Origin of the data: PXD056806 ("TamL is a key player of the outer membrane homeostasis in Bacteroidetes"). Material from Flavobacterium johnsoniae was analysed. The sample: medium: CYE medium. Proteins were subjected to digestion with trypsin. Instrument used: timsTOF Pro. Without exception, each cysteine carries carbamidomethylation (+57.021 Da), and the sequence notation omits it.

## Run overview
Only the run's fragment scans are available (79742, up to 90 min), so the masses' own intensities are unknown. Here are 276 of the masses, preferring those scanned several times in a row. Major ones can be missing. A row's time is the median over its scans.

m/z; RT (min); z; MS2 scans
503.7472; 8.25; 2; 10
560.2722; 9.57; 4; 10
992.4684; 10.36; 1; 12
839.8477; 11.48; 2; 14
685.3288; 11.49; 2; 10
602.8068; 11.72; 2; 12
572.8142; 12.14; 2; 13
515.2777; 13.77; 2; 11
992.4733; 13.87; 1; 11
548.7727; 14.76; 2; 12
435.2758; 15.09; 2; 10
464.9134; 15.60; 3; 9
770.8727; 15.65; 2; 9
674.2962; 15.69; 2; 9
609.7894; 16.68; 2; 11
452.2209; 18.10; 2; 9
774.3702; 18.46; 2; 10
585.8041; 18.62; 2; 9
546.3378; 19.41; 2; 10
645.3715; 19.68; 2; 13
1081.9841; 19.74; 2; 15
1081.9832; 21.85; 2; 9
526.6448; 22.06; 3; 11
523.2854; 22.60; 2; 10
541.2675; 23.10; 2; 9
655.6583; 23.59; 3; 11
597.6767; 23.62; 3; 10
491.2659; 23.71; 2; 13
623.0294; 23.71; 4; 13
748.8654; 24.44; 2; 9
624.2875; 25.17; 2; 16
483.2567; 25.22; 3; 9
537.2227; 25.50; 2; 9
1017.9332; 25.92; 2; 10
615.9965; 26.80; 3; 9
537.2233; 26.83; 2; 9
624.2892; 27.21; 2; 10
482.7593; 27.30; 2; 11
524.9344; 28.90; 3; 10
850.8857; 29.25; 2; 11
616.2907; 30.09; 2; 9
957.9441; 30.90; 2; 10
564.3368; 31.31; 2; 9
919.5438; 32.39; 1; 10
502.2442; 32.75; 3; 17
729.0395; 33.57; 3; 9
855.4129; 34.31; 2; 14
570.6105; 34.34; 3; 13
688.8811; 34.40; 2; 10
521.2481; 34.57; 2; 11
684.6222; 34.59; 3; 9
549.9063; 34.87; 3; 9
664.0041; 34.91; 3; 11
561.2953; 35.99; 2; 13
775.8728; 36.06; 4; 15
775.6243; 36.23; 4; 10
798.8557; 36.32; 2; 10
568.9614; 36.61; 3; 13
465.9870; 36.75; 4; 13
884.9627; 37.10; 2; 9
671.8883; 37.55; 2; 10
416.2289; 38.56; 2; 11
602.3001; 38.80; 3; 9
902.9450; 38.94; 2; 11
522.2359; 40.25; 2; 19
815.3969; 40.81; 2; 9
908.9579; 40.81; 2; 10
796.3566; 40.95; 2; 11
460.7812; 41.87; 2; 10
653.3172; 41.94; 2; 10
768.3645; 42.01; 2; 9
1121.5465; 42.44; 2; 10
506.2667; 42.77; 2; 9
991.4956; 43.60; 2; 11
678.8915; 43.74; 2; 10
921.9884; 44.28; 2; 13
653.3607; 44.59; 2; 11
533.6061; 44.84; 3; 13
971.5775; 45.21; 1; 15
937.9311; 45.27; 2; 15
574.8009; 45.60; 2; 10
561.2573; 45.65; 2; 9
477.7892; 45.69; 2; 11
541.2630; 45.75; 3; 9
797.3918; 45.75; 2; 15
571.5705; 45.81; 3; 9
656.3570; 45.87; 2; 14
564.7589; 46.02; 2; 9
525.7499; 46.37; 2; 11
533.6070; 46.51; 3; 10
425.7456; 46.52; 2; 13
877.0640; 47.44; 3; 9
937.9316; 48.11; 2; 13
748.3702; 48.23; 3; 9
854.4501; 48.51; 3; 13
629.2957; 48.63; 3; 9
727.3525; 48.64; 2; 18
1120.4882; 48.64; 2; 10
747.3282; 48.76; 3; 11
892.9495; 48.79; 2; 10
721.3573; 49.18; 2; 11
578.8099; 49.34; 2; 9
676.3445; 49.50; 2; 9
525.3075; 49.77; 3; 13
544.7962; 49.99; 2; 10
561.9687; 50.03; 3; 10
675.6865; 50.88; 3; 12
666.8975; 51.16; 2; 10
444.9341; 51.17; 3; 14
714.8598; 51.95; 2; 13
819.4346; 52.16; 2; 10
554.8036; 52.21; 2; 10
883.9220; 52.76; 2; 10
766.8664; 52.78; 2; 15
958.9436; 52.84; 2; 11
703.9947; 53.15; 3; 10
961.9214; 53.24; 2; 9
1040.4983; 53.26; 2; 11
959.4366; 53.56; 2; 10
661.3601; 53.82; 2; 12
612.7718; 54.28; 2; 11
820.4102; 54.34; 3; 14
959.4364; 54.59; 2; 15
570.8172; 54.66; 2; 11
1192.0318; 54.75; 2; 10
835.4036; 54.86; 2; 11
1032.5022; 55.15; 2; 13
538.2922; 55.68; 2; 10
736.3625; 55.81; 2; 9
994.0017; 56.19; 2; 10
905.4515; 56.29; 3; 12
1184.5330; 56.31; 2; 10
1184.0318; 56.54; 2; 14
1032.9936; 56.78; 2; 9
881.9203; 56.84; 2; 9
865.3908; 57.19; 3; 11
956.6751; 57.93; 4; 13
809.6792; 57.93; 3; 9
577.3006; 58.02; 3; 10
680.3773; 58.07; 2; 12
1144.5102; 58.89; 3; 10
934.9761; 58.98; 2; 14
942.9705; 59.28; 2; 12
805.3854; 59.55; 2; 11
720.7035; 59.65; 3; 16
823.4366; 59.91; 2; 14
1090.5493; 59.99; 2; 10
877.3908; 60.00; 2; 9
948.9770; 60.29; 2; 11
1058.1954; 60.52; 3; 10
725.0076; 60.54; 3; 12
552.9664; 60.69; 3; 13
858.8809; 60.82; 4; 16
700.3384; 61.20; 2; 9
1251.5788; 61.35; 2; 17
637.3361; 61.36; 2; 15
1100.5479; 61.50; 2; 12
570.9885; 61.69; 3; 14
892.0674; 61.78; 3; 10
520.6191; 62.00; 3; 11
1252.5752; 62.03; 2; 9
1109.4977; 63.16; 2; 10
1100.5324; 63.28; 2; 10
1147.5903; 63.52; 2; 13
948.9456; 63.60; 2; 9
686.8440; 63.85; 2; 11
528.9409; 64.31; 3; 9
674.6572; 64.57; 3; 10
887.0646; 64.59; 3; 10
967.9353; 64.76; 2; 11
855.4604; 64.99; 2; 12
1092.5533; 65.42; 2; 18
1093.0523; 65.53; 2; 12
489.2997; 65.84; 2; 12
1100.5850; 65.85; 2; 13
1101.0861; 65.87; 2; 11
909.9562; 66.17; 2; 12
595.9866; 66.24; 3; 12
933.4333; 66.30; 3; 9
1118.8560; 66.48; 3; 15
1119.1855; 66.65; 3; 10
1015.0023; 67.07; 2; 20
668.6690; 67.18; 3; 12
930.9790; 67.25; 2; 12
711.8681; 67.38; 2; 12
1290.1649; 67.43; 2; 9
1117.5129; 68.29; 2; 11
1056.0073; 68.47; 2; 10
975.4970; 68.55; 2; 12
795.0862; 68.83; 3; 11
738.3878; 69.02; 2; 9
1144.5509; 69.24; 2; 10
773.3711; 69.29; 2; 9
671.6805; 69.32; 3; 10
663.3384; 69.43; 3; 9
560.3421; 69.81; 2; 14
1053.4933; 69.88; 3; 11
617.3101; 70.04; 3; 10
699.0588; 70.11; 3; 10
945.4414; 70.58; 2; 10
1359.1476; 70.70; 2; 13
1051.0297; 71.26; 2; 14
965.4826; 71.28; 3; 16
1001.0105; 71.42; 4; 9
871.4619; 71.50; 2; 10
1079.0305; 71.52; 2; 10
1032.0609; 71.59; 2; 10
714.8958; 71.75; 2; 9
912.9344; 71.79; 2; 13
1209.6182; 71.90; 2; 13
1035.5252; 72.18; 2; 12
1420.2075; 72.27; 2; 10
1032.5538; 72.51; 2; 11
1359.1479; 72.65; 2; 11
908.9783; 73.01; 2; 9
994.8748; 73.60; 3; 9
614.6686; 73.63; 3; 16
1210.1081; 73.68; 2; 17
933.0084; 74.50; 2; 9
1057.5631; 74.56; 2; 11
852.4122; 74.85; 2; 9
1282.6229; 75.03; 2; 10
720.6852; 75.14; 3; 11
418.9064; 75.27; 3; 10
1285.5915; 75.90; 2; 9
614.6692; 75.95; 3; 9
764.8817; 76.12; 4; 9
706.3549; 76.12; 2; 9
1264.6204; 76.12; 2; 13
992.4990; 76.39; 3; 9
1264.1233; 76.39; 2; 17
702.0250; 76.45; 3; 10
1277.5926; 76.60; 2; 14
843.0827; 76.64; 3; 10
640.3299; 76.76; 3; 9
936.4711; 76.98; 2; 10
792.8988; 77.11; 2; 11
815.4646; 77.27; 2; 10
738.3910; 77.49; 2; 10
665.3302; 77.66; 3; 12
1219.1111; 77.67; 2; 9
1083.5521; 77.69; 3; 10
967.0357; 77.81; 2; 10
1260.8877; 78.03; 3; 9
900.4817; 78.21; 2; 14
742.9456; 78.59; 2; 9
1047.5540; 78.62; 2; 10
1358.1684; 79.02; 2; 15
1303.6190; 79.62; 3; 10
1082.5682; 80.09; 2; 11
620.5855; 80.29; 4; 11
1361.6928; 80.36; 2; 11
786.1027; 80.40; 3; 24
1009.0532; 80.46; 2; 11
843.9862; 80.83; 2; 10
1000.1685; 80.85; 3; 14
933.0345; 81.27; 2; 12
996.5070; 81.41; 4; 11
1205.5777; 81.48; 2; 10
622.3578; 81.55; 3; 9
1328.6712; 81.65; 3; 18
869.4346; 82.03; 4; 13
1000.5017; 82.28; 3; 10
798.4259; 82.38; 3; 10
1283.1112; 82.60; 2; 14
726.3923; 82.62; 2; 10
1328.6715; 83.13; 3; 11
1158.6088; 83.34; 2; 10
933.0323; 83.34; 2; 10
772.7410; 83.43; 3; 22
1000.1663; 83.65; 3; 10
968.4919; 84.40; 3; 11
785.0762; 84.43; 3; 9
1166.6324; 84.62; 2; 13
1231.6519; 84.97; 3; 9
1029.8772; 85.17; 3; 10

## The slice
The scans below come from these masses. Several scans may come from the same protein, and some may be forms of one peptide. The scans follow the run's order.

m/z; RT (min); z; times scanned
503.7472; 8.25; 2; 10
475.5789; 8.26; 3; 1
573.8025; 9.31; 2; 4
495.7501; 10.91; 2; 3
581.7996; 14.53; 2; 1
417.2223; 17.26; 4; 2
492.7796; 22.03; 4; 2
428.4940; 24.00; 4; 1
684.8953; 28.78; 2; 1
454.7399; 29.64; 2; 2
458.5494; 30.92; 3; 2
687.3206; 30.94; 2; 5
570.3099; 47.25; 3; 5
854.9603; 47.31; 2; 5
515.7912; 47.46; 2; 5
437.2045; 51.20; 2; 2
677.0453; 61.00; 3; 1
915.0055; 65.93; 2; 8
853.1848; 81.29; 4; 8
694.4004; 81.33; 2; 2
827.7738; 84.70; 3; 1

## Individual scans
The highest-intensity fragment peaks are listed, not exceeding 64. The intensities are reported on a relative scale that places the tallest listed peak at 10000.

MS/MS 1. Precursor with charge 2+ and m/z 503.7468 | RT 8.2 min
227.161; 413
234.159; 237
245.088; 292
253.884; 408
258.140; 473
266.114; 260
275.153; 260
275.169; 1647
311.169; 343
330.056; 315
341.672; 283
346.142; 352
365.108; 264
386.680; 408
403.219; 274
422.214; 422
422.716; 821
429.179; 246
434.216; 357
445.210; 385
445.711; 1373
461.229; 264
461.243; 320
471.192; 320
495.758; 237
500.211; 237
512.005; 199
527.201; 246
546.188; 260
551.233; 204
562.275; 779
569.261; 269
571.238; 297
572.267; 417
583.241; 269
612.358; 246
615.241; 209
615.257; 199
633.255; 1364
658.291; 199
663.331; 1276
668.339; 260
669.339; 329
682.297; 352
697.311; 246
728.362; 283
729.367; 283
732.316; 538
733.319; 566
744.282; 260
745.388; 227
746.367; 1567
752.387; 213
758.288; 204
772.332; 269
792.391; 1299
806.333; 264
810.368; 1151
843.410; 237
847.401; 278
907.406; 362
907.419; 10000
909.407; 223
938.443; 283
Proposed sequence: VPM(+15.99)TTADQK
How sure: confident
Protein: 4Fe-4S ferredoxin, iron-sulfur binding domain protein (Fjoh_1635, A5FJF2)
Fragment matches: [(258.140, "y2-NH3"), (275.169, "y2"), (346.142, "int PM(+15.99)T"), (445.210, "b4"), (461.229, "y4"), (562.275, "y5"), (633.255, "int PM(+15.99)TTAD"), (663.331, "y6"), (732.316, "b7"), (746.367, "y7-CH4SO"), (810.368, "y7"), (907.419, "y8")]

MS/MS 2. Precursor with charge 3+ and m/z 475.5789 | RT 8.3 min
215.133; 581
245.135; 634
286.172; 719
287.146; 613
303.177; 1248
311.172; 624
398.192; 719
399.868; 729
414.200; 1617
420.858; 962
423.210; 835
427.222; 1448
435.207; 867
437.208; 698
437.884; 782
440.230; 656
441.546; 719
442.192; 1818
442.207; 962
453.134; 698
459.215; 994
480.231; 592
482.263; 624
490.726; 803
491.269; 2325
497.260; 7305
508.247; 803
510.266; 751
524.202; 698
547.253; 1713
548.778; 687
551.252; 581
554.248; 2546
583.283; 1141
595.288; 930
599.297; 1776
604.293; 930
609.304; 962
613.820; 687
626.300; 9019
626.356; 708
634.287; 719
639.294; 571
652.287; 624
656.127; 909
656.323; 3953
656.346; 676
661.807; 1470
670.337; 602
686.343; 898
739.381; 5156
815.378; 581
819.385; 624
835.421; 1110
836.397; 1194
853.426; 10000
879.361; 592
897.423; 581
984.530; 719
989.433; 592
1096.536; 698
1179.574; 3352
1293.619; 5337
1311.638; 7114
Proposed sequence: INTDKNIEGHQR
How sure: confident
Protein: Ribosomal subunit interface protein (SAMN05444388_101605, A0A1M5GXE8)
Fragment matches: [(303.177, "y2"), (311.172, "b3-H2O"), (399.868, "y10(3+)"), (414.200, "int NIEG"), (423.210, "y3-NH3"), (427.222, "y7(2+)"), (437.884, "y11(3+)"), (440.230, "y3"), (480.231, "y4-NH3"), (482.263, "y8-H2O(2+)"), (491.269, "y8(2+)"), (497.260, "y4"), (548.778, "y9(2+)"), (599.297, "y10(2+)"), (626.300, "y5"), (656.323, "y11(2+)"), (686.343, "b6"), (739.381, "y6"), (835.421, "y7-H2O"), (836.397, "y7-NH3"), (853.426, "y7"), (1096.536, "y9"), (1179.574, "y10-H2O"), (1293.619, "y11-H2O"), (1311.638, "y11")]

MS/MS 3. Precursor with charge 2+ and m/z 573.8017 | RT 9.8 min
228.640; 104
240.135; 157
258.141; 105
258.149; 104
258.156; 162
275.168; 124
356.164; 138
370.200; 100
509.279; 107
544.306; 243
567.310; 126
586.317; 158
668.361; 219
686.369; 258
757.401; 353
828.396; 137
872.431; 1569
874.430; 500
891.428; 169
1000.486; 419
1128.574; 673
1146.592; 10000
Proposed sequence: RVPMTTADQK
How sure: confident
Protein: 4Fe-4S ferredoxin, iron-sulfur binding domain protein (Fjoh_1635, A5FJF2)
Fragment matches: [(258.149, "y2-NH3"), (275.168, "y2"), (370.200, "b7-H2O(2+)"), (567.310, "b5-H2O"), (668.361, "b6-H2O"), (686.369, "b6"), (757.401, "b7"), (872.431, "b8"), (891.428, "y8"), (1000.486, "b9"), (1146.592, "prec")]

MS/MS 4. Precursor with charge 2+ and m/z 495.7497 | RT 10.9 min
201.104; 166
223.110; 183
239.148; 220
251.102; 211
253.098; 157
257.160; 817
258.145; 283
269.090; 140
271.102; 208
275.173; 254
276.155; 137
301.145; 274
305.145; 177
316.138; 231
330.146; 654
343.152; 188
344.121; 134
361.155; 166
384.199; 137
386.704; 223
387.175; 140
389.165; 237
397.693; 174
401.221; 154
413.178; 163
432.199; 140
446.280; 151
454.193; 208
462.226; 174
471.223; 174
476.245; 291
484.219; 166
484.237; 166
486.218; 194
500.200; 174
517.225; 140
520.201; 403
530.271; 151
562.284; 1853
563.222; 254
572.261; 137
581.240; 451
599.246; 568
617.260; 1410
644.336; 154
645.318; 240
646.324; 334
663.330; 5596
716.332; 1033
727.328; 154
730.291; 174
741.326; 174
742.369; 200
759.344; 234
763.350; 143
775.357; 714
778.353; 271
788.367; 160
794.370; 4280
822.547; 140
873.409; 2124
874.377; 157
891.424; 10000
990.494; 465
Relative to scan 1, the neutral mass is about 15.99 Da lighter. Recurring here: scan 1's y2, y5 and y6. Shifted by that mass: scan 1's b7 to 716.332, y7 to 794.370, y8 to 891.424.
Proposed sequence: VPMTTADQK
How sure: confident
Protein: 4Fe-4S ferredoxin, iron-sulfur binding domain protein (Fjoh_1635, A5FJF2)
Fragment matches: [(257.160, "y2-H2O"), (258.145, "y2-NH3"), (275.173, "y2"), (389.165, "int TTAD"), (397.693, "y7(2+)"), (530.271, "b5"), (562.284, "y5"), (617.260, "int PMTTAD"), (645.318, "y6-H2O"), (663.330, "y6"), (716.332, "b7"), (794.370, "y7"), (873.409, "y8-H2O"), (891.424, "y8"), (990.494, "prec")]

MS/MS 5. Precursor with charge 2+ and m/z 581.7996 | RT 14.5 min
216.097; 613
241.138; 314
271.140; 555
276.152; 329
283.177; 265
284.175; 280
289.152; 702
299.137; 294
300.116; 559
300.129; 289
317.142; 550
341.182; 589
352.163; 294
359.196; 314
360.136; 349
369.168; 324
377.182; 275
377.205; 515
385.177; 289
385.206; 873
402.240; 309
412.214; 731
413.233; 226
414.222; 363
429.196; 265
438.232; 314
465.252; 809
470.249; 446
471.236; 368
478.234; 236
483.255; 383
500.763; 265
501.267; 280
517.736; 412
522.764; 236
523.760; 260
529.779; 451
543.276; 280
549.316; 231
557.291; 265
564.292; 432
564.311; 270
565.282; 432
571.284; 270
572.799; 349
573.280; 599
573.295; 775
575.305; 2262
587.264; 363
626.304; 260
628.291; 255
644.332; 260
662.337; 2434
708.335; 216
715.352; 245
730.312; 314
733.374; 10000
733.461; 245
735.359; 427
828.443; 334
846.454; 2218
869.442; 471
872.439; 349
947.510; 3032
Proposed sequence: TNTLASPTTEK
How sure: confident
Protein: 4Fe-4S ferredoxin, iron-sulfur binding domain protein (Fjoh_1635, A5FJF2)
Fragment matches: [(216.097, "b2"), (276.152, "y2"), (289.152, "a3"), (299.137, "b3-H2O"), (300.116, "b3-NH3"), (317.142, "b3"), (359.196, "y3-H2O"), (377.205, "y3"), (412.214, "b4-H2O"), (429.196, "int PTTE"), (465.252, "y9-H2O(2+)"), (483.255, "b5-H2O"), (501.267, "b5"), (522.764, "y10-NH3(2+)"), (557.291, "y5-H2O"), (572.799, "prec-H2O(2+)"), (573.295, "prec-NH3(2+)"), (575.305, "y5"), (644.332, "y6-H2O"), (662.337, "y6"), (715.352, "y7-H2O"), (733.374, "y7"), (828.443, "y8-H2O"), (846.454, "y8"), (869.442, "b9-H2O"), (947.510, "y9")]

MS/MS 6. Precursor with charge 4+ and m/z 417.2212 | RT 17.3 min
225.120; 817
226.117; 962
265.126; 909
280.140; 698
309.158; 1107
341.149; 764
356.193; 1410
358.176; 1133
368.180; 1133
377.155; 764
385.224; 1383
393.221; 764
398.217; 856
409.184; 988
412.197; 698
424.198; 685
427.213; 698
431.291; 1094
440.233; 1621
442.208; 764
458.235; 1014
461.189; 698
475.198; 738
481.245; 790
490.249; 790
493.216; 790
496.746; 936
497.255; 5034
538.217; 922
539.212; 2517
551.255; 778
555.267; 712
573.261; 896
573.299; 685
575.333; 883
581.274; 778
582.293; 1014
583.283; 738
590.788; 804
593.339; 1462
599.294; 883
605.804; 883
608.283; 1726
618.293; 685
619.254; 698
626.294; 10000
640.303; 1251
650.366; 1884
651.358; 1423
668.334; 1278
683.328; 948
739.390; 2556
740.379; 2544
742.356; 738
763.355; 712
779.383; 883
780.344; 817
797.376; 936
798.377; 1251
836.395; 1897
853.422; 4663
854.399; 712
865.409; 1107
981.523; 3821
Against scan 2, the neutral mass is about 241.14 Da heavier. The peaks in common include that scan's y3, y4, y5, y6, y7, y7(2+) and y10(2+).
Proposed sequence: IQINTDKNIEGHQR
How sure: confident
Protein: Ribosomal subunit interface protein (SAMN05444388_101605, A0A1M5GXE8)
Fragment matches: [(225.120, "b2-NH3"), (356.193, "int QIN"), (398.217, "b7-H2O(2+)"), (427.213, "y7(2+)"), (440.233, "y3"), (497.255, "y4"), (590.788, "y10-NH3(2+)"), (599.294, "y10(2+)"), (608.283, "y5-H2O"), (626.294, "y5"), (668.334, "b6-NH3"), (739.390, "y6"), (836.395, "y7-NH3"), (853.422, "y7"), (981.523, "y8")]

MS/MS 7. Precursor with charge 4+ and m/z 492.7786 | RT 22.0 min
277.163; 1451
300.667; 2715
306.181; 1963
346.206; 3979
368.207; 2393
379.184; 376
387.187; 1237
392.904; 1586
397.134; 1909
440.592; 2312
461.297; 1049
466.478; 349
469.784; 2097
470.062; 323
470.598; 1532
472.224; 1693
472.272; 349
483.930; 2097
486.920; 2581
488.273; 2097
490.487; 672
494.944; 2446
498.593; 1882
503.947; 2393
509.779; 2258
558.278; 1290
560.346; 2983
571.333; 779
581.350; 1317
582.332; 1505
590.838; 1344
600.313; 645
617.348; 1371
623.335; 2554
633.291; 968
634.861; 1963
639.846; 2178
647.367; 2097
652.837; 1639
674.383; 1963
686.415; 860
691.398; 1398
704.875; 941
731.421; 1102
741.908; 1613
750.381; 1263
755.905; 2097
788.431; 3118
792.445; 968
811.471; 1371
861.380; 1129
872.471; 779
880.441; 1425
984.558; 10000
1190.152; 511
Proposed sequence: TREGRPIKIENNTIAGAK
How sure: fairly confident
Protein: 4Fe-4S ferredoxin, iron-sulfur binding domain protein (Fjoh_1635, A5FJF2)
Fragment matches: [(300.667, "b5(2+)"), (346.206, "y4"), (469.784, "b8(2+)"), (488.273, "prec-H2O(4+)"), (503.947, "b13(3+)"), (560.346, "y6"), (582.332, "b10-NH3(2+)"), (590.838, "b10(2+)"), (600.313, "b5"), (674.383, "y7"), (704.875, "b12(2+)"), (788.431, "y8"), (792.445, "b7-H2O"), (984.558, "prec(2+)")]

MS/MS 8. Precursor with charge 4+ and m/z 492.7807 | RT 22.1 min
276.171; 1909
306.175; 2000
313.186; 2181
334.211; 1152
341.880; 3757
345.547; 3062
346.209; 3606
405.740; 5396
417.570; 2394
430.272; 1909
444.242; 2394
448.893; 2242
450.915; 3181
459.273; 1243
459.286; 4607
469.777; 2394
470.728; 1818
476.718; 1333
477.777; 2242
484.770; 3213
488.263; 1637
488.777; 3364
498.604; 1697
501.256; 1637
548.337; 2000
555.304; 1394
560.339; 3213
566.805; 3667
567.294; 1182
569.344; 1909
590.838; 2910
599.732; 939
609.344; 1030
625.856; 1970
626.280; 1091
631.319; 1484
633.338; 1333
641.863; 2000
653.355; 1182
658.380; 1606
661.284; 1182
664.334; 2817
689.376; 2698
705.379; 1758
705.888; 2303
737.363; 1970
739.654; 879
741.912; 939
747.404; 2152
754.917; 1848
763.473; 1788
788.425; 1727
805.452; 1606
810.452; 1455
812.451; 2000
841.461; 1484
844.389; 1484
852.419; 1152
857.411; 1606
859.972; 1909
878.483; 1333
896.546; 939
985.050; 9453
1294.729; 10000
Same precursor as scan 7 and at about the same time. The peaks in common include scan 7's b8(2+), b10(2+), y4, y6 and y8.
Proposed sequence: TREGRPIKIENNTIAGAK
How sure: fairly confident
Protein: 4Fe-4S ferredoxin, iron-sulfur binding domain protein (Fjoh_1635, A5FJF2)
Fragment matches: [(313.186, "int IAGA"), (346.209, "y4"), (405.740, "b7(2+)"), (459.286, "y5"), (469.777, "b8(2+)"), (560.339, "y6"), (590.838, "b10(2+)"), (788.425, "y8"), (810.452, "b7"), (1294.729, "b11")]

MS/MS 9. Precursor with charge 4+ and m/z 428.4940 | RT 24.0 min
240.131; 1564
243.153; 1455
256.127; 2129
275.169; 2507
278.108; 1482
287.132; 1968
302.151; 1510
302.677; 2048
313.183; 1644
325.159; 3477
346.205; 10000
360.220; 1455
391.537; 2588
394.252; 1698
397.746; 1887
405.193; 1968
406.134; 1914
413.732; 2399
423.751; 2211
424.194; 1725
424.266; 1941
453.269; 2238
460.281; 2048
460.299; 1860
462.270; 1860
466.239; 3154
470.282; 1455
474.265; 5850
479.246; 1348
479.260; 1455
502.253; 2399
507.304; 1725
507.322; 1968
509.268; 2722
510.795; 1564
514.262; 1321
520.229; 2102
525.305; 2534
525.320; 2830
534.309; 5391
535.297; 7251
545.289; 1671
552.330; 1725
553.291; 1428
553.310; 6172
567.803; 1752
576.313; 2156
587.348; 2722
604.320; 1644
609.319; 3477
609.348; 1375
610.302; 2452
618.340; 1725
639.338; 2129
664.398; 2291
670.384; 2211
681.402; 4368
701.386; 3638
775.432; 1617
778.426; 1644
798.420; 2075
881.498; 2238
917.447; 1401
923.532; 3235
Relative to scan 7, the neutral mass is about 257.14 Da lighter. Recurring here: that scan's y4. Shifted by that mass, divided by the ion's charge: scan 7's b10(2+) to 462.270 (b8(2+) here), b12(2+) to 576.313 (b10(2+) here).
Proposed sequence: EGRPIKIENNTIAGAK
How sure: fairly confident
Protein: 4Fe-4S ferredoxin, iron-sulfur binding domain protein (Fjoh_1635, A5FJF2)
Fragment matches: [(275.169, "y3"), (325.159, "b3-H2O"), (346.205, "y4"), (397.746, "b7(2+)"), (424.266, "int GRPI"), (453.269, "b8-H2O(2+)"), (462.270, "b8(2+)"), (535.297, "b5-H2O"), (553.310, "b5"), (567.803, "b10-NH3(2+)"), (576.313, "b10(2+)"), (681.402, "b6"), (923.532, "b8")]

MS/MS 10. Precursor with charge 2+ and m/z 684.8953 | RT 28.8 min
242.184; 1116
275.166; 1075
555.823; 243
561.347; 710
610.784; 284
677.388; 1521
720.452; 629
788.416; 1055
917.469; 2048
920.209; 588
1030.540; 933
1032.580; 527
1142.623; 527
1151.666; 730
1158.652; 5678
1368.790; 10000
Proposed sequence: PIKIENNTIAGAK
How sure: fairly confident
Protein: 4Fe-4S ferredoxin, iron-sulfur binding domain protein (Fjoh_1635, A5FJF2)
Fragment matches: [(242.184, "int IK"), (275.166, "y3"), (677.388, "b6-H2O"), (788.416, "y8"), (917.469, "y9"), (1030.540, "y10"), (1158.652, "y11")]

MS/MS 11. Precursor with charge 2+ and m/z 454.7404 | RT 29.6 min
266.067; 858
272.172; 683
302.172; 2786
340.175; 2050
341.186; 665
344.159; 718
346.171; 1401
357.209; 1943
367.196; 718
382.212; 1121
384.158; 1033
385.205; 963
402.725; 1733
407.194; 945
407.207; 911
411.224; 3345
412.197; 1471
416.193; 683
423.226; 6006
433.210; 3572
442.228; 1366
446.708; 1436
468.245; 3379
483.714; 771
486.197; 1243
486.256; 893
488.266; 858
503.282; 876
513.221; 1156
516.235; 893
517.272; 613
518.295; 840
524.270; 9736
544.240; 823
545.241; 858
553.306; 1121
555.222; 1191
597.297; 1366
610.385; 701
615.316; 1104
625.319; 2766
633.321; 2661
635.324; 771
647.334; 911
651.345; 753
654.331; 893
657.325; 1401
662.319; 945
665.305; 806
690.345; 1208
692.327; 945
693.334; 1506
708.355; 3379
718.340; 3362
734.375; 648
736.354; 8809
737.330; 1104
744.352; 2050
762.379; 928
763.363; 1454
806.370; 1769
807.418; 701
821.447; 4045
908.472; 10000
Proposed sequence: SLT(-18.01)TTFEK
How sure: leaning
Competing matches: SLTT(-18.01)TFEK (doubtful)
Same sequence; the site is what is uncertain.
Protein: Ribosomal subunit interface protein (SAMN05444388_101605, A0A1M5GXE8)
Fragment matches, assuming the first: [(346.171, "y6-NH3(2+)"), (367.196, "b4-H2O"), (385.205, "b4"), (411.224, "y7(2+)"), (423.226, "y3"), (433.210, "int T(-18.01)TTF"), (468.245, "b5-H2O"), (486.256, "b5"), (524.270, "y4"), (615.316, "b6-H2O"), (625.319, "y5"), (633.321, "b6"), (690.345, "y6-H2O"), (708.355, "y6"), (734.375, "a7"), (744.352, "b7-H2O"), (762.379, "b7"), (821.447, "y7"), (908.472, "prec")]

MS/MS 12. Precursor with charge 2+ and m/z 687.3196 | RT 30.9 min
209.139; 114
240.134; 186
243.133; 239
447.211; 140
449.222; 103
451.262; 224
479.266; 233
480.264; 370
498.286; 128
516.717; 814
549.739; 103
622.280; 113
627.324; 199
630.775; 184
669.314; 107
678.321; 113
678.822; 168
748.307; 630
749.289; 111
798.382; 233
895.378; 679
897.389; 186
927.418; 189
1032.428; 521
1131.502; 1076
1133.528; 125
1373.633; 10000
Proposed sequence: IEVHFGDENGEK
How sure: confident
Protein: Ribosomal subunit interface protein (SAMN05444388_101605, A0A1M5GXE8)
Fragment matches: [(243.133, "b2"), (451.262, "a4"), (479.266, "b4"), (516.717, "y9(2+)"), (549.739, "b10(2+)"), (630.775, "y11(2+)"), (678.321, "prec-H2O(2+)"), (678.822, "prec-H2O(2+) iso1"), (748.307, "y7"), (798.382, "b7"), (895.378, "y8"), (927.418, "b8"), (1032.428, "y9"), (1131.502, "y10"), (1373.633, "prec")]

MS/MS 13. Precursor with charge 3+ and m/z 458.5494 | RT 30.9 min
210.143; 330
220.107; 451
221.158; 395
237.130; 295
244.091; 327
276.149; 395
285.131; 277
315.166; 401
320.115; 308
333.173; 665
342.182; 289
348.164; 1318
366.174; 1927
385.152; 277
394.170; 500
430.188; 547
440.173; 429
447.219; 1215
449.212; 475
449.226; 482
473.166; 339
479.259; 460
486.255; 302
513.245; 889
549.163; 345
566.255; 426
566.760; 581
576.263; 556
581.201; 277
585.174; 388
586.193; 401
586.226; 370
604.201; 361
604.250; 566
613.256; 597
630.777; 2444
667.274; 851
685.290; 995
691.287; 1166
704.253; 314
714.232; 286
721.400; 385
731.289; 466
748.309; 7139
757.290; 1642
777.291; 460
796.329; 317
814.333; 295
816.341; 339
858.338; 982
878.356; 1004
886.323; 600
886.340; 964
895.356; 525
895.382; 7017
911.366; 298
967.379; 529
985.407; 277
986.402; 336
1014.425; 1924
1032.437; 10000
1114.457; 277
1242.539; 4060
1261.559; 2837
The same neutral mass as scan 12, at another charge and at about the same time. Shared peaks include that scan's b4, y7, y8, y9 and y11(2+).
Proposed sequence: IEVHFGDENGEK
How sure: confident
Protein: Ribosomal subunit interface protein (SAMN05444388_101605, A0A1M5GXE8)
Fragment matches: [(244.091, "int EN"), (315.166, "y3-H2O"), (333.173, "y3"), (342.182, "b6(2+)"), (348.164, "int EVH-H2O"), (366.174, "int EVH"), (430.188, "y4-NH3"), (447.219, "y4"), (479.259, "b4"), (513.245, "int EVHF"), (566.255, "y10(2+)"), (566.760, "y10(2+) iso1"), (576.263, "y5"), (630.777, "y11(2+)"), (691.287, "y6"), (731.289, "y7-NH3"), (748.309, "y7"), (878.356, "y8-NH3"), (895.382, "y8"), (1014.425, "y9-H2O"), (1032.437, "y9"), (1242.539, "y11-H2O")]

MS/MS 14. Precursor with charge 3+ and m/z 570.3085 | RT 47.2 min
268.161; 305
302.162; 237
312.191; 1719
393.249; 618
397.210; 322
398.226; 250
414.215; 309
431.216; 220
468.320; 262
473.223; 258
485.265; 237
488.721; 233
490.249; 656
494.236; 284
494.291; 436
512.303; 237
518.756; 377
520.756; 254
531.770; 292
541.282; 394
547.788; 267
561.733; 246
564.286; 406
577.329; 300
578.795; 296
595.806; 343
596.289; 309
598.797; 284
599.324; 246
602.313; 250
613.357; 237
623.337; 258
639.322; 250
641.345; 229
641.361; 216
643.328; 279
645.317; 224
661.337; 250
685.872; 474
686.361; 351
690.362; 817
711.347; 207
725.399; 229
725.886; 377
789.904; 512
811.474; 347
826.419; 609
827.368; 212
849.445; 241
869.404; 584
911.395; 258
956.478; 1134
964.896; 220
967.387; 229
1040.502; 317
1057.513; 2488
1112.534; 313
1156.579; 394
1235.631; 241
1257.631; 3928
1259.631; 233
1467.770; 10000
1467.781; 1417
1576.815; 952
Proposed sequence: LQPITVTEHAETLEK
How sure: confident
Protein: Ribosomal subunit interface protein (SAMN05444388_101605, A0A1M5GXE8)
Fragment matches: [(312.191, "int PIT"), (414.215, "y7(2+)"), (431.216, "int TVTE"), (473.223, "int ETLE"), (512.303, "int PITVT"), (578.795, "y10(2+)"), (641.345, "int PITVTE"), (690.362, "y6"), (789.904, "y14-NH3(2+)"), (956.478, "y8"), (1057.513, "y9"), (1156.579, "y10"), (1257.631, "y11"), (1467.770, "y13")]

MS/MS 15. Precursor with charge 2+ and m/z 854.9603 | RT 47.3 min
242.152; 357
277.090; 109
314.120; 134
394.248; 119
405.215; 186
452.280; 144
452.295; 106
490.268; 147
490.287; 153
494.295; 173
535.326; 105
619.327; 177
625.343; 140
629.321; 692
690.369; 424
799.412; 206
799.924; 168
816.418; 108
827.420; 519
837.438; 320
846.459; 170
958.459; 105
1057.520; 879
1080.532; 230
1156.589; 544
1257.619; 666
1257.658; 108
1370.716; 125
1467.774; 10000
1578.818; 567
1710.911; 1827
Same neutral mass as scan 14, at another charge and at about the same time. The peaks in common include scan 14's y6, y9, y10, y11 and y13.
Proposed sequence: LQPITVTEHAETLEK
How sure: confident
Protein: Ribosomal subunit interface protein (SAMN05444388_101605, A0A1M5GXE8)
Fragment matches: [(242.152, "b2"), (405.215, "y7-H2O(2+)"), (452.280, "b4"), (490.287, "y4"), (535.326, "b5-H2O"), (619.327, "y5"), (629.321, "y11(2+)"), (690.369, "y6"), (827.420, "y7"), (846.459, "prec-NH3(2+)"), (1057.520, "y9"), (1156.589, "y10"), (1257.619, "y11"), (1370.716, "y12"), (1467.774, "y13"), (1578.818, "y14-NH3")]

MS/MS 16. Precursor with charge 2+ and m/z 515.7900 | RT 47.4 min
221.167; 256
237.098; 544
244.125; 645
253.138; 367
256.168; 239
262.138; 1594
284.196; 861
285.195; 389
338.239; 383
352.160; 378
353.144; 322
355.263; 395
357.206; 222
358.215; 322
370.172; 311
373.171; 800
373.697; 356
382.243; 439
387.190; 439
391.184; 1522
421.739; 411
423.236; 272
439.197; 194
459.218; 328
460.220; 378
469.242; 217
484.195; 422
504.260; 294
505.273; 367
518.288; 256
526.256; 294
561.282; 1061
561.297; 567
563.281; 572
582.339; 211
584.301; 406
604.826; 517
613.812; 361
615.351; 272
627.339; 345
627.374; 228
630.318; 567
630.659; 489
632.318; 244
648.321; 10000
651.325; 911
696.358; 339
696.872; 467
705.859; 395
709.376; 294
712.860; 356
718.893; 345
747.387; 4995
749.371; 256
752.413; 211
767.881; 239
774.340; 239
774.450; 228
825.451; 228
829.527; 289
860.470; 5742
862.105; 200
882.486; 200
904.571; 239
Proposed sequence: GILVSGIEDK
How sure: confident
Protein: 4Fe-4S ferredoxin, iron-sulfur binding domain protein (Fjoh_1635, A5FJF2)
Fragment matches: [(244.125, "y2-H2O"), (262.138, "y2"), (284.196, "b3"), (373.171, "y3-H2O"), (391.184, "y3"), (421.739, "y8-H2O(2+)"), (504.260, "y4"), (561.282, "y5"), (630.318, "y6-H2O"), (648.321, "y6"), (747.387, "y7"), (860.470, "y8")]

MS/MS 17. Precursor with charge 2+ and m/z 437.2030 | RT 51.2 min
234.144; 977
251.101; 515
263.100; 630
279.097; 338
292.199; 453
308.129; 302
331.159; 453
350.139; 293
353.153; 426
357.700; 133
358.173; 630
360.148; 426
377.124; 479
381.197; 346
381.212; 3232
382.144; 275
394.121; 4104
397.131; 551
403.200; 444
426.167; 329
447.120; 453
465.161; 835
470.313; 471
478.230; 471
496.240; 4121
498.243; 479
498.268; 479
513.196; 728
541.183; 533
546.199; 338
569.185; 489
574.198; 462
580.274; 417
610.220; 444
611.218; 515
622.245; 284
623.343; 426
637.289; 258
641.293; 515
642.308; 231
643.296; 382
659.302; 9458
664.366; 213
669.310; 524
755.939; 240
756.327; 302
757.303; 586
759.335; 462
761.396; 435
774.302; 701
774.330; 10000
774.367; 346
Proposed sequence: VDYDFSK
How sure: confident
Protein: 4Fe-4S ferredoxin, iron-sulfur binding domain protein (Fjoh_1635, A5FJF2)
Fragment matches: [(234.144, "y2"), (251.101, "int DY-CO"), (263.100, "int DF"), (279.097, "int DY"), (381.212, "y3"), (394.121, "int DYD"), (426.167, "int YDF"), (478.230, "y4-H2O"), (496.240, "y4"), (513.196, "int YDFS"), (622.245, "b5-H2O"), (641.293, "y5-H2O"), (659.302, "y5"), (757.303, "y6-NH3"), (774.330, "y6")]

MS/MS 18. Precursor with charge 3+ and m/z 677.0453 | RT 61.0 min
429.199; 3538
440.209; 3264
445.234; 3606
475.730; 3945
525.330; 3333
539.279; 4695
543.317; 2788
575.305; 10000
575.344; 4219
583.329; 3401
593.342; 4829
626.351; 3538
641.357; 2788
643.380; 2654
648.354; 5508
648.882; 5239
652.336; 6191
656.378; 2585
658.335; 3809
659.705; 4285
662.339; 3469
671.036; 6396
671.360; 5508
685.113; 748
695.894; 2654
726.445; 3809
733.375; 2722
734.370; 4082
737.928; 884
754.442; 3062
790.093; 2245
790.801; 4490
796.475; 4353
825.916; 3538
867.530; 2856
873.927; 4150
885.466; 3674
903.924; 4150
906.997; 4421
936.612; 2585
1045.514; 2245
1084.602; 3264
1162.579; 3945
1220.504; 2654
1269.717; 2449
Compared with scan 5, this peptide measures about 866.53 Da heavier. Recurring here: scan 5's y5, y6 and y7.
Proposed sequence: AKGGQ(+0.98)VVLLTNTLASPTTEK
How sure: leaning
Protein: 4Fe-4S ferredoxin, iron-sulfur binding domain protein (Fjoh_1635, A5FJF2), if the peptide is right
Fragment matches: [(429.199, "int PTTE"), (575.305, "y5"), (583.329, "b12-H2O(2+)"), (641.357, "b7"), (648.882, "b13(2+)"), (662.339, "y6"), (671.036, "prec-H2O(3+)"), (671.360, "prec-NH3(3+)"), (733.375, "y7"), (754.442, "b8"), (867.530, "b9"), (906.997, "y18-NH3(2+)"), (1162.579, "y11")]

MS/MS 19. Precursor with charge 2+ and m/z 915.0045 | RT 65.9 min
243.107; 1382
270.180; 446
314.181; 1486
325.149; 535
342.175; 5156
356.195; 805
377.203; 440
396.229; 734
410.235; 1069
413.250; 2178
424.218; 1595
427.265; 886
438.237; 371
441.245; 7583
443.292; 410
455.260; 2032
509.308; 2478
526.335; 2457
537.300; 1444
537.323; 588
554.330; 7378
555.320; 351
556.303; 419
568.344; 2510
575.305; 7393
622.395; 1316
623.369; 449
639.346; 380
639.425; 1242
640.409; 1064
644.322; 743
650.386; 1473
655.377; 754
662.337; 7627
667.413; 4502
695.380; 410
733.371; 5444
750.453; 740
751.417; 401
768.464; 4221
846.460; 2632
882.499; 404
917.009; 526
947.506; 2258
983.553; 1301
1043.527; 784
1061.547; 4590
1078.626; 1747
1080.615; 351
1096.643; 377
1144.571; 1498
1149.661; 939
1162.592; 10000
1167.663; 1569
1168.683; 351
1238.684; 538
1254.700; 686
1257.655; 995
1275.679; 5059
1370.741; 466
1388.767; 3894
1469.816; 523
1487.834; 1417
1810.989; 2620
Compared with scan 5, this peptide measures about 666.41 Da heavier. Shared peaks include that scan's y3, y5, y6, y7, y8 and y9. Shifted by that mass: scan 5's b2 to 882.499 (b9 here), b3 to 983.553 (b10 here), b5 to 1167.663 (b12 here).
Proposed sequence: GGQVVLLTNTLASPTTEK
How sure: confident
Protein: 4Fe-4S ferredoxin, iron-sulfur binding domain protein (Fjoh_1635, A5FJF2)
Fragment matches: [(243.107, "b3"), (314.181, "a4"), (325.149, "b4-NH3"), (342.175, "b4"), (377.203, "y3"), (413.250, "a5"), (424.218, "b5-NH3"), (441.245, "b5"), (526.335, "a6"), (537.300, "b6-NH3"), (554.330, "b6"), (575.305, "y5"), (644.322, "y6-H2O"), (650.386, "b7-NH3"), (662.337, "y6"), (667.413, "b7"), (733.371, "y7"), (750.453, "b8-H2O"), (768.464, "b8"), (846.460, "y8"), (882.499, "b9"), (947.506, "y9"), (983.553, "b10"), (1043.527, "y10-H2O"), (1061.547, "y10"), (1078.626, "b11-H2O"), (1096.643, "b11"), (1144.571, "y11-H2O"), (1149.661, "b12-H2O"), (1162.592, "y11"), (1167.663, "b12"), (1254.700, "b13"), (1257.655, "y12-H2O"), (1275.679, "y12"), (1370.741, "y13-H2O"), (1388.767, "y13"), (1469.816, "y14-H2O"), (1487.834, "y14")]

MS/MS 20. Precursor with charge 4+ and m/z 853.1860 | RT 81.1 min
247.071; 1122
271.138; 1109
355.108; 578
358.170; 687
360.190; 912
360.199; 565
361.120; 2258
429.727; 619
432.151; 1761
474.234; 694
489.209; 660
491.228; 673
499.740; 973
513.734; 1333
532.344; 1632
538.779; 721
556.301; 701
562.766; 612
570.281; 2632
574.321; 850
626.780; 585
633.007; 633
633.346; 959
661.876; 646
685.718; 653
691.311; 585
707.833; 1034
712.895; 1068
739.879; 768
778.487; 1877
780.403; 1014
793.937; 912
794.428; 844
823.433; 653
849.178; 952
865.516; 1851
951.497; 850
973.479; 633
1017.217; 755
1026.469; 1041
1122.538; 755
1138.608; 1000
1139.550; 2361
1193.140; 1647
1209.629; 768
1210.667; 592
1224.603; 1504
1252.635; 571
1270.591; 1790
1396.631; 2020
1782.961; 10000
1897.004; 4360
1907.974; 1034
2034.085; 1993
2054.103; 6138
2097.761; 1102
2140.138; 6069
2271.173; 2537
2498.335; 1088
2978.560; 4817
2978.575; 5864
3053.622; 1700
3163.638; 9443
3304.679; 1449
Proposed sequence: DMNAGSVHTLIMSGVNPVYTLADSASFVSGLKK
How sure: confident
Protein: 4Fe-4S ferredoxin, iron-sulfur binding domain protein (Fjoh_1635, A5FJF2)
Fragment matches: [(247.071, "b2"), (271.138, "int GVN"), (358.170, "int SGVN"), (360.190, "int PVY"), (361.120, "b3"), (432.151, "b4"), (474.234, "int NPVY"), (513.734, "b10(2+)"), (532.344, "y5"), (570.281, "b11(2+)"), (574.321, "int PVYTL"), (633.007, "y18(3+)"), (633.346, "y18(3+) iso1"), (661.876, "y13(2+)"), (707.833, "b14(2+)"), (778.487, "y7"), (793.937, "y15(2+)"), (865.516, "y8"), (1017.217, "y30(3+)"), (1026.469, "b10"), (1122.538, "b11-NH3"), (1138.608, "y11"), (1139.550, "b11"), (1209.629, "y12"), (1270.591, "b12"), (1396.631, "b14-H2O"), (1782.961, "y17"), (1897.004, "y18"), (2140.138, "y21"), (2271.173, "y22"), (2978.560, "y29"), (3163.638, "y31")]

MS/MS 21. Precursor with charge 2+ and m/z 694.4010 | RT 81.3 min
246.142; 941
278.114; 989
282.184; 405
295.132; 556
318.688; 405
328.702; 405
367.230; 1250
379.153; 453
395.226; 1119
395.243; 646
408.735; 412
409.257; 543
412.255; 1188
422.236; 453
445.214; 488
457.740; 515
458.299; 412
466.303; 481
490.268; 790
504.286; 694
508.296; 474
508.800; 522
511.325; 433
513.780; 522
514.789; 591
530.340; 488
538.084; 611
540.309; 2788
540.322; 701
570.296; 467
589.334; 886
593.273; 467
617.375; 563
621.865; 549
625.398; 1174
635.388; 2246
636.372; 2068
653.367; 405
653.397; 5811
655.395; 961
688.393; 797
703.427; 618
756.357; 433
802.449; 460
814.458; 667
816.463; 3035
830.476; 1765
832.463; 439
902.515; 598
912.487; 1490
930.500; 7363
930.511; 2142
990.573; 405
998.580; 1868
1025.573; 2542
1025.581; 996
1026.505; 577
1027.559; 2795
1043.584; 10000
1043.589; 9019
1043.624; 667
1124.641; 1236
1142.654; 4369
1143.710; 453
Proposed sequence: QALVQIYNIVVGA
How sure: confident
Protein: 4Fe-4S ferredoxin, iron-sulfur binding domain protein (Fjoh_1635, A5FJF2)
Fragment matches: [(246.142, "y3"), (278.114, "int YN"), (395.226, "b4-NH3"), (412.255, "b4"), (458.299, "y5"), (490.268, "int YNIV"), (540.309, "b5"), (625.398, "a6"), (635.388, "b6-H2O"), (636.372, "b6-NH3"), (653.397, "b6"), (816.463, "b7"), (912.487, "b8-H2O"), (930.500, "b8"), (1025.581, "b9-H2O"), (1043.589, "b9"), (1124.641, "b10-H2O"), (1142.654, "b10")]

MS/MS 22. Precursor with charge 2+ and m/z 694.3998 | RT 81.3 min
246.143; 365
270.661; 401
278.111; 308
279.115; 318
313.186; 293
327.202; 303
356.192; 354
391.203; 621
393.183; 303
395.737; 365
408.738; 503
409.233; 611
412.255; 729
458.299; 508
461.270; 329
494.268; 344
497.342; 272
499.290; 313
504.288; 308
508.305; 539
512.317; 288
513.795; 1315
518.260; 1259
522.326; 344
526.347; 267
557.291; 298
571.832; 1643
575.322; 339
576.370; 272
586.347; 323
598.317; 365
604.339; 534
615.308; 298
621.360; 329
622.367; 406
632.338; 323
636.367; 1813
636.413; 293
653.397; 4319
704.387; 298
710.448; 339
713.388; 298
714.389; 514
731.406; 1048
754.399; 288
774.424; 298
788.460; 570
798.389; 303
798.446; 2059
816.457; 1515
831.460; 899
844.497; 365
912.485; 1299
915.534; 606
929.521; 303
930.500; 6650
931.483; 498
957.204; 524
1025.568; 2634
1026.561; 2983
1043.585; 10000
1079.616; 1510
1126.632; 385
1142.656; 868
Same precursor as scan 21 and at about the same time. The peaks in common include that scan's b4, b6, b7, b8, b9, b10, y3 and y5.
Proposed sequence: QALVQIYNIVVGA
How sure: confident
Protein: 4Fe-4S ferredoxin, iron-sulfur binding domain protein (Fjoh_1635, A5FJF2)
Fragment matches: [(246.143, "y3"), (278.111, "int YN"), (313.186, "b3"), (327.202, "y4-H2O"), (412.255, "b4"), (458.299, "y5"), (636.367, "b6-NH3"), (653.397, "b6"), (788.460, "a7"), (798.446, "b7-H2O"), (816.457, "b7"), (831.460, "y8-NH3"), (912.485, "b8-H2O"), (930.500, "b8"), (1025.568, "b9-H2O"), (1026.561, "b9-NH3"), (1043.585, "b9"), (1142.656, "b10")]

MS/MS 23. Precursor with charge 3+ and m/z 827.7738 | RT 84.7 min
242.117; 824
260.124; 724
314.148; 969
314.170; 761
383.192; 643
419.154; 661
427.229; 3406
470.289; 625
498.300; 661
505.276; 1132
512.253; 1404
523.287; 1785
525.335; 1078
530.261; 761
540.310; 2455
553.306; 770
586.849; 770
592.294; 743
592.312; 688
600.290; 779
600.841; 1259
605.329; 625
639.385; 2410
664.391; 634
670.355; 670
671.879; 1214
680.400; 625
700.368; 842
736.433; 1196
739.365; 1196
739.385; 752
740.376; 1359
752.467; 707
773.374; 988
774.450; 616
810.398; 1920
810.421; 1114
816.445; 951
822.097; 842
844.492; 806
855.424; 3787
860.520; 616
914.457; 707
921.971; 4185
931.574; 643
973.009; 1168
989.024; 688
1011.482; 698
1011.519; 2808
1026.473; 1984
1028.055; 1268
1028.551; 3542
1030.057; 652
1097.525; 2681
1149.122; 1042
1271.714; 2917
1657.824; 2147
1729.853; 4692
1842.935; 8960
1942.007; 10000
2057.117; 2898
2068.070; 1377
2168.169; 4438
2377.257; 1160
Proposed sequence: unidentified

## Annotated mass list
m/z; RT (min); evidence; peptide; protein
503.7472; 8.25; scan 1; VPM(+15.99)TTADQK; 4Fe-4S ferredoxin, iron-sulfur binding domain protein (A5FJF2)
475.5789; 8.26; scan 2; INTDKNIEGHQR; Ribosomal subunit interface protein (A0A1M5GXE8)
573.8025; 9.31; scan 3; RVPMTTADQK; 4Fe-4S ferredoxin, iron-sulfur binding domain protein (A5FJF2)
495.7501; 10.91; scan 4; VPMTTADQK; 4Fe-4S ferredoxin, iron-sulfur binding domain protein (A5FJF2)
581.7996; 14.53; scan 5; TNTLASPTTEK; 4Fe-4S ferredoxin, iron-sulfur binding domain protein (A5FJF2)
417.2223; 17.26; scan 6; IQINTDKNIEGHQR; Ribosomal subunit interface protein (A0A1M5GXE8)
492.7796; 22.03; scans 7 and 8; TREGRPIKIENNTIAGAK; 4Fe-4S ferredoxin, iron-sulfur binding domain protein (A5FJF2)
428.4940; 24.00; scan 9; EGRPIKIENNTIAGAK; 4Fe-4S ferredoxin, iron-sulfur binding domain protein (A5FJF2)
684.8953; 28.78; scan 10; PIKIENNTIAGAK; 4Fe-4S ferredoxin, iron-sulfur binding domain protein (A5FJF2)
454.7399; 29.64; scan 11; SLT(-18.01)TTFEK (site uncertain); Ribosomal subunit interface protein (A0A1M5GXE8)
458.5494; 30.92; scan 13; IEVHFGDENGEK; Ribosomal subunit interface protein (A0A1M5GXE8)
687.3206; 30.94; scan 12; IEVHFGDENGEK; Ribosomal subunit interface protein (A0A1M5GXE8)
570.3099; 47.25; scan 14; LQPITVTEHAETLEK; Ribosomal subunit interface protein (A0A1M5GXE8)
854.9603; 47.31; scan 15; LQPITVTEHAETLEK; Ribosomal subunit interface protein (A0A1M5GXE8)
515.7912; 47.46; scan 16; GILVSGIEDK; 4Fe-4S ferredoxin, iron-sulfur binding domain protein (A5FJF2)
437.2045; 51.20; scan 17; VDYDFSK; 4Fe-4S ferredoxin, iron-sulfur binding domain protein (A5FJF2)
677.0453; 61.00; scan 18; AKGGQ(+0.98)VVLLTNTLASPTTEK (uncertain); 4Fe-4S ferredoxin, iron-sulfur binding domain protein (A5FJF2), if the peptide is right
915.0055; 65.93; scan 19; GGQVVLLTNTLASPTTEK; 4Fe-4S ferredoxin, iron-sulfur binding domain protein (A5FJF2)
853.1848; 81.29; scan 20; DMNAGSVHTLIMSGVNPVYTLADSASFVSGLKK; 4Fe-4S ferredoxin, iron-sulfur binding domain protein (A5FJF2)
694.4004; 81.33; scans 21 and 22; QALVQIYNIVVGA; 4Fe-4S ferredoxin, iron-sulfur binding domain protein (A5FJF2)
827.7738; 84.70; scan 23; unknown; -

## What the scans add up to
- Scans 1, 3, 4, 5, 7, 8, 9, 10, 16, 17, 19, 20, 21 and 22: 11 peptides of 4Fe-4S ferredoxin, iron-sulfur binding domain protein (Fjoh_1635, A5FJF2). These scans cover residues 112-129, 179-196, 235-241, 296-318, 346-355 and 395-427 of its 1019 residues. Scan 18 may belong here too.
- Scans 2, 6, 11, 12, 13, 14 and 15: 5 peptides of Ribosomal subunit interface protein (SAMN05444388_101605, A0A1M5GXE8). These scans cover residues 3-16, 39-50, 67-81 and 93-100 of its 104 residues.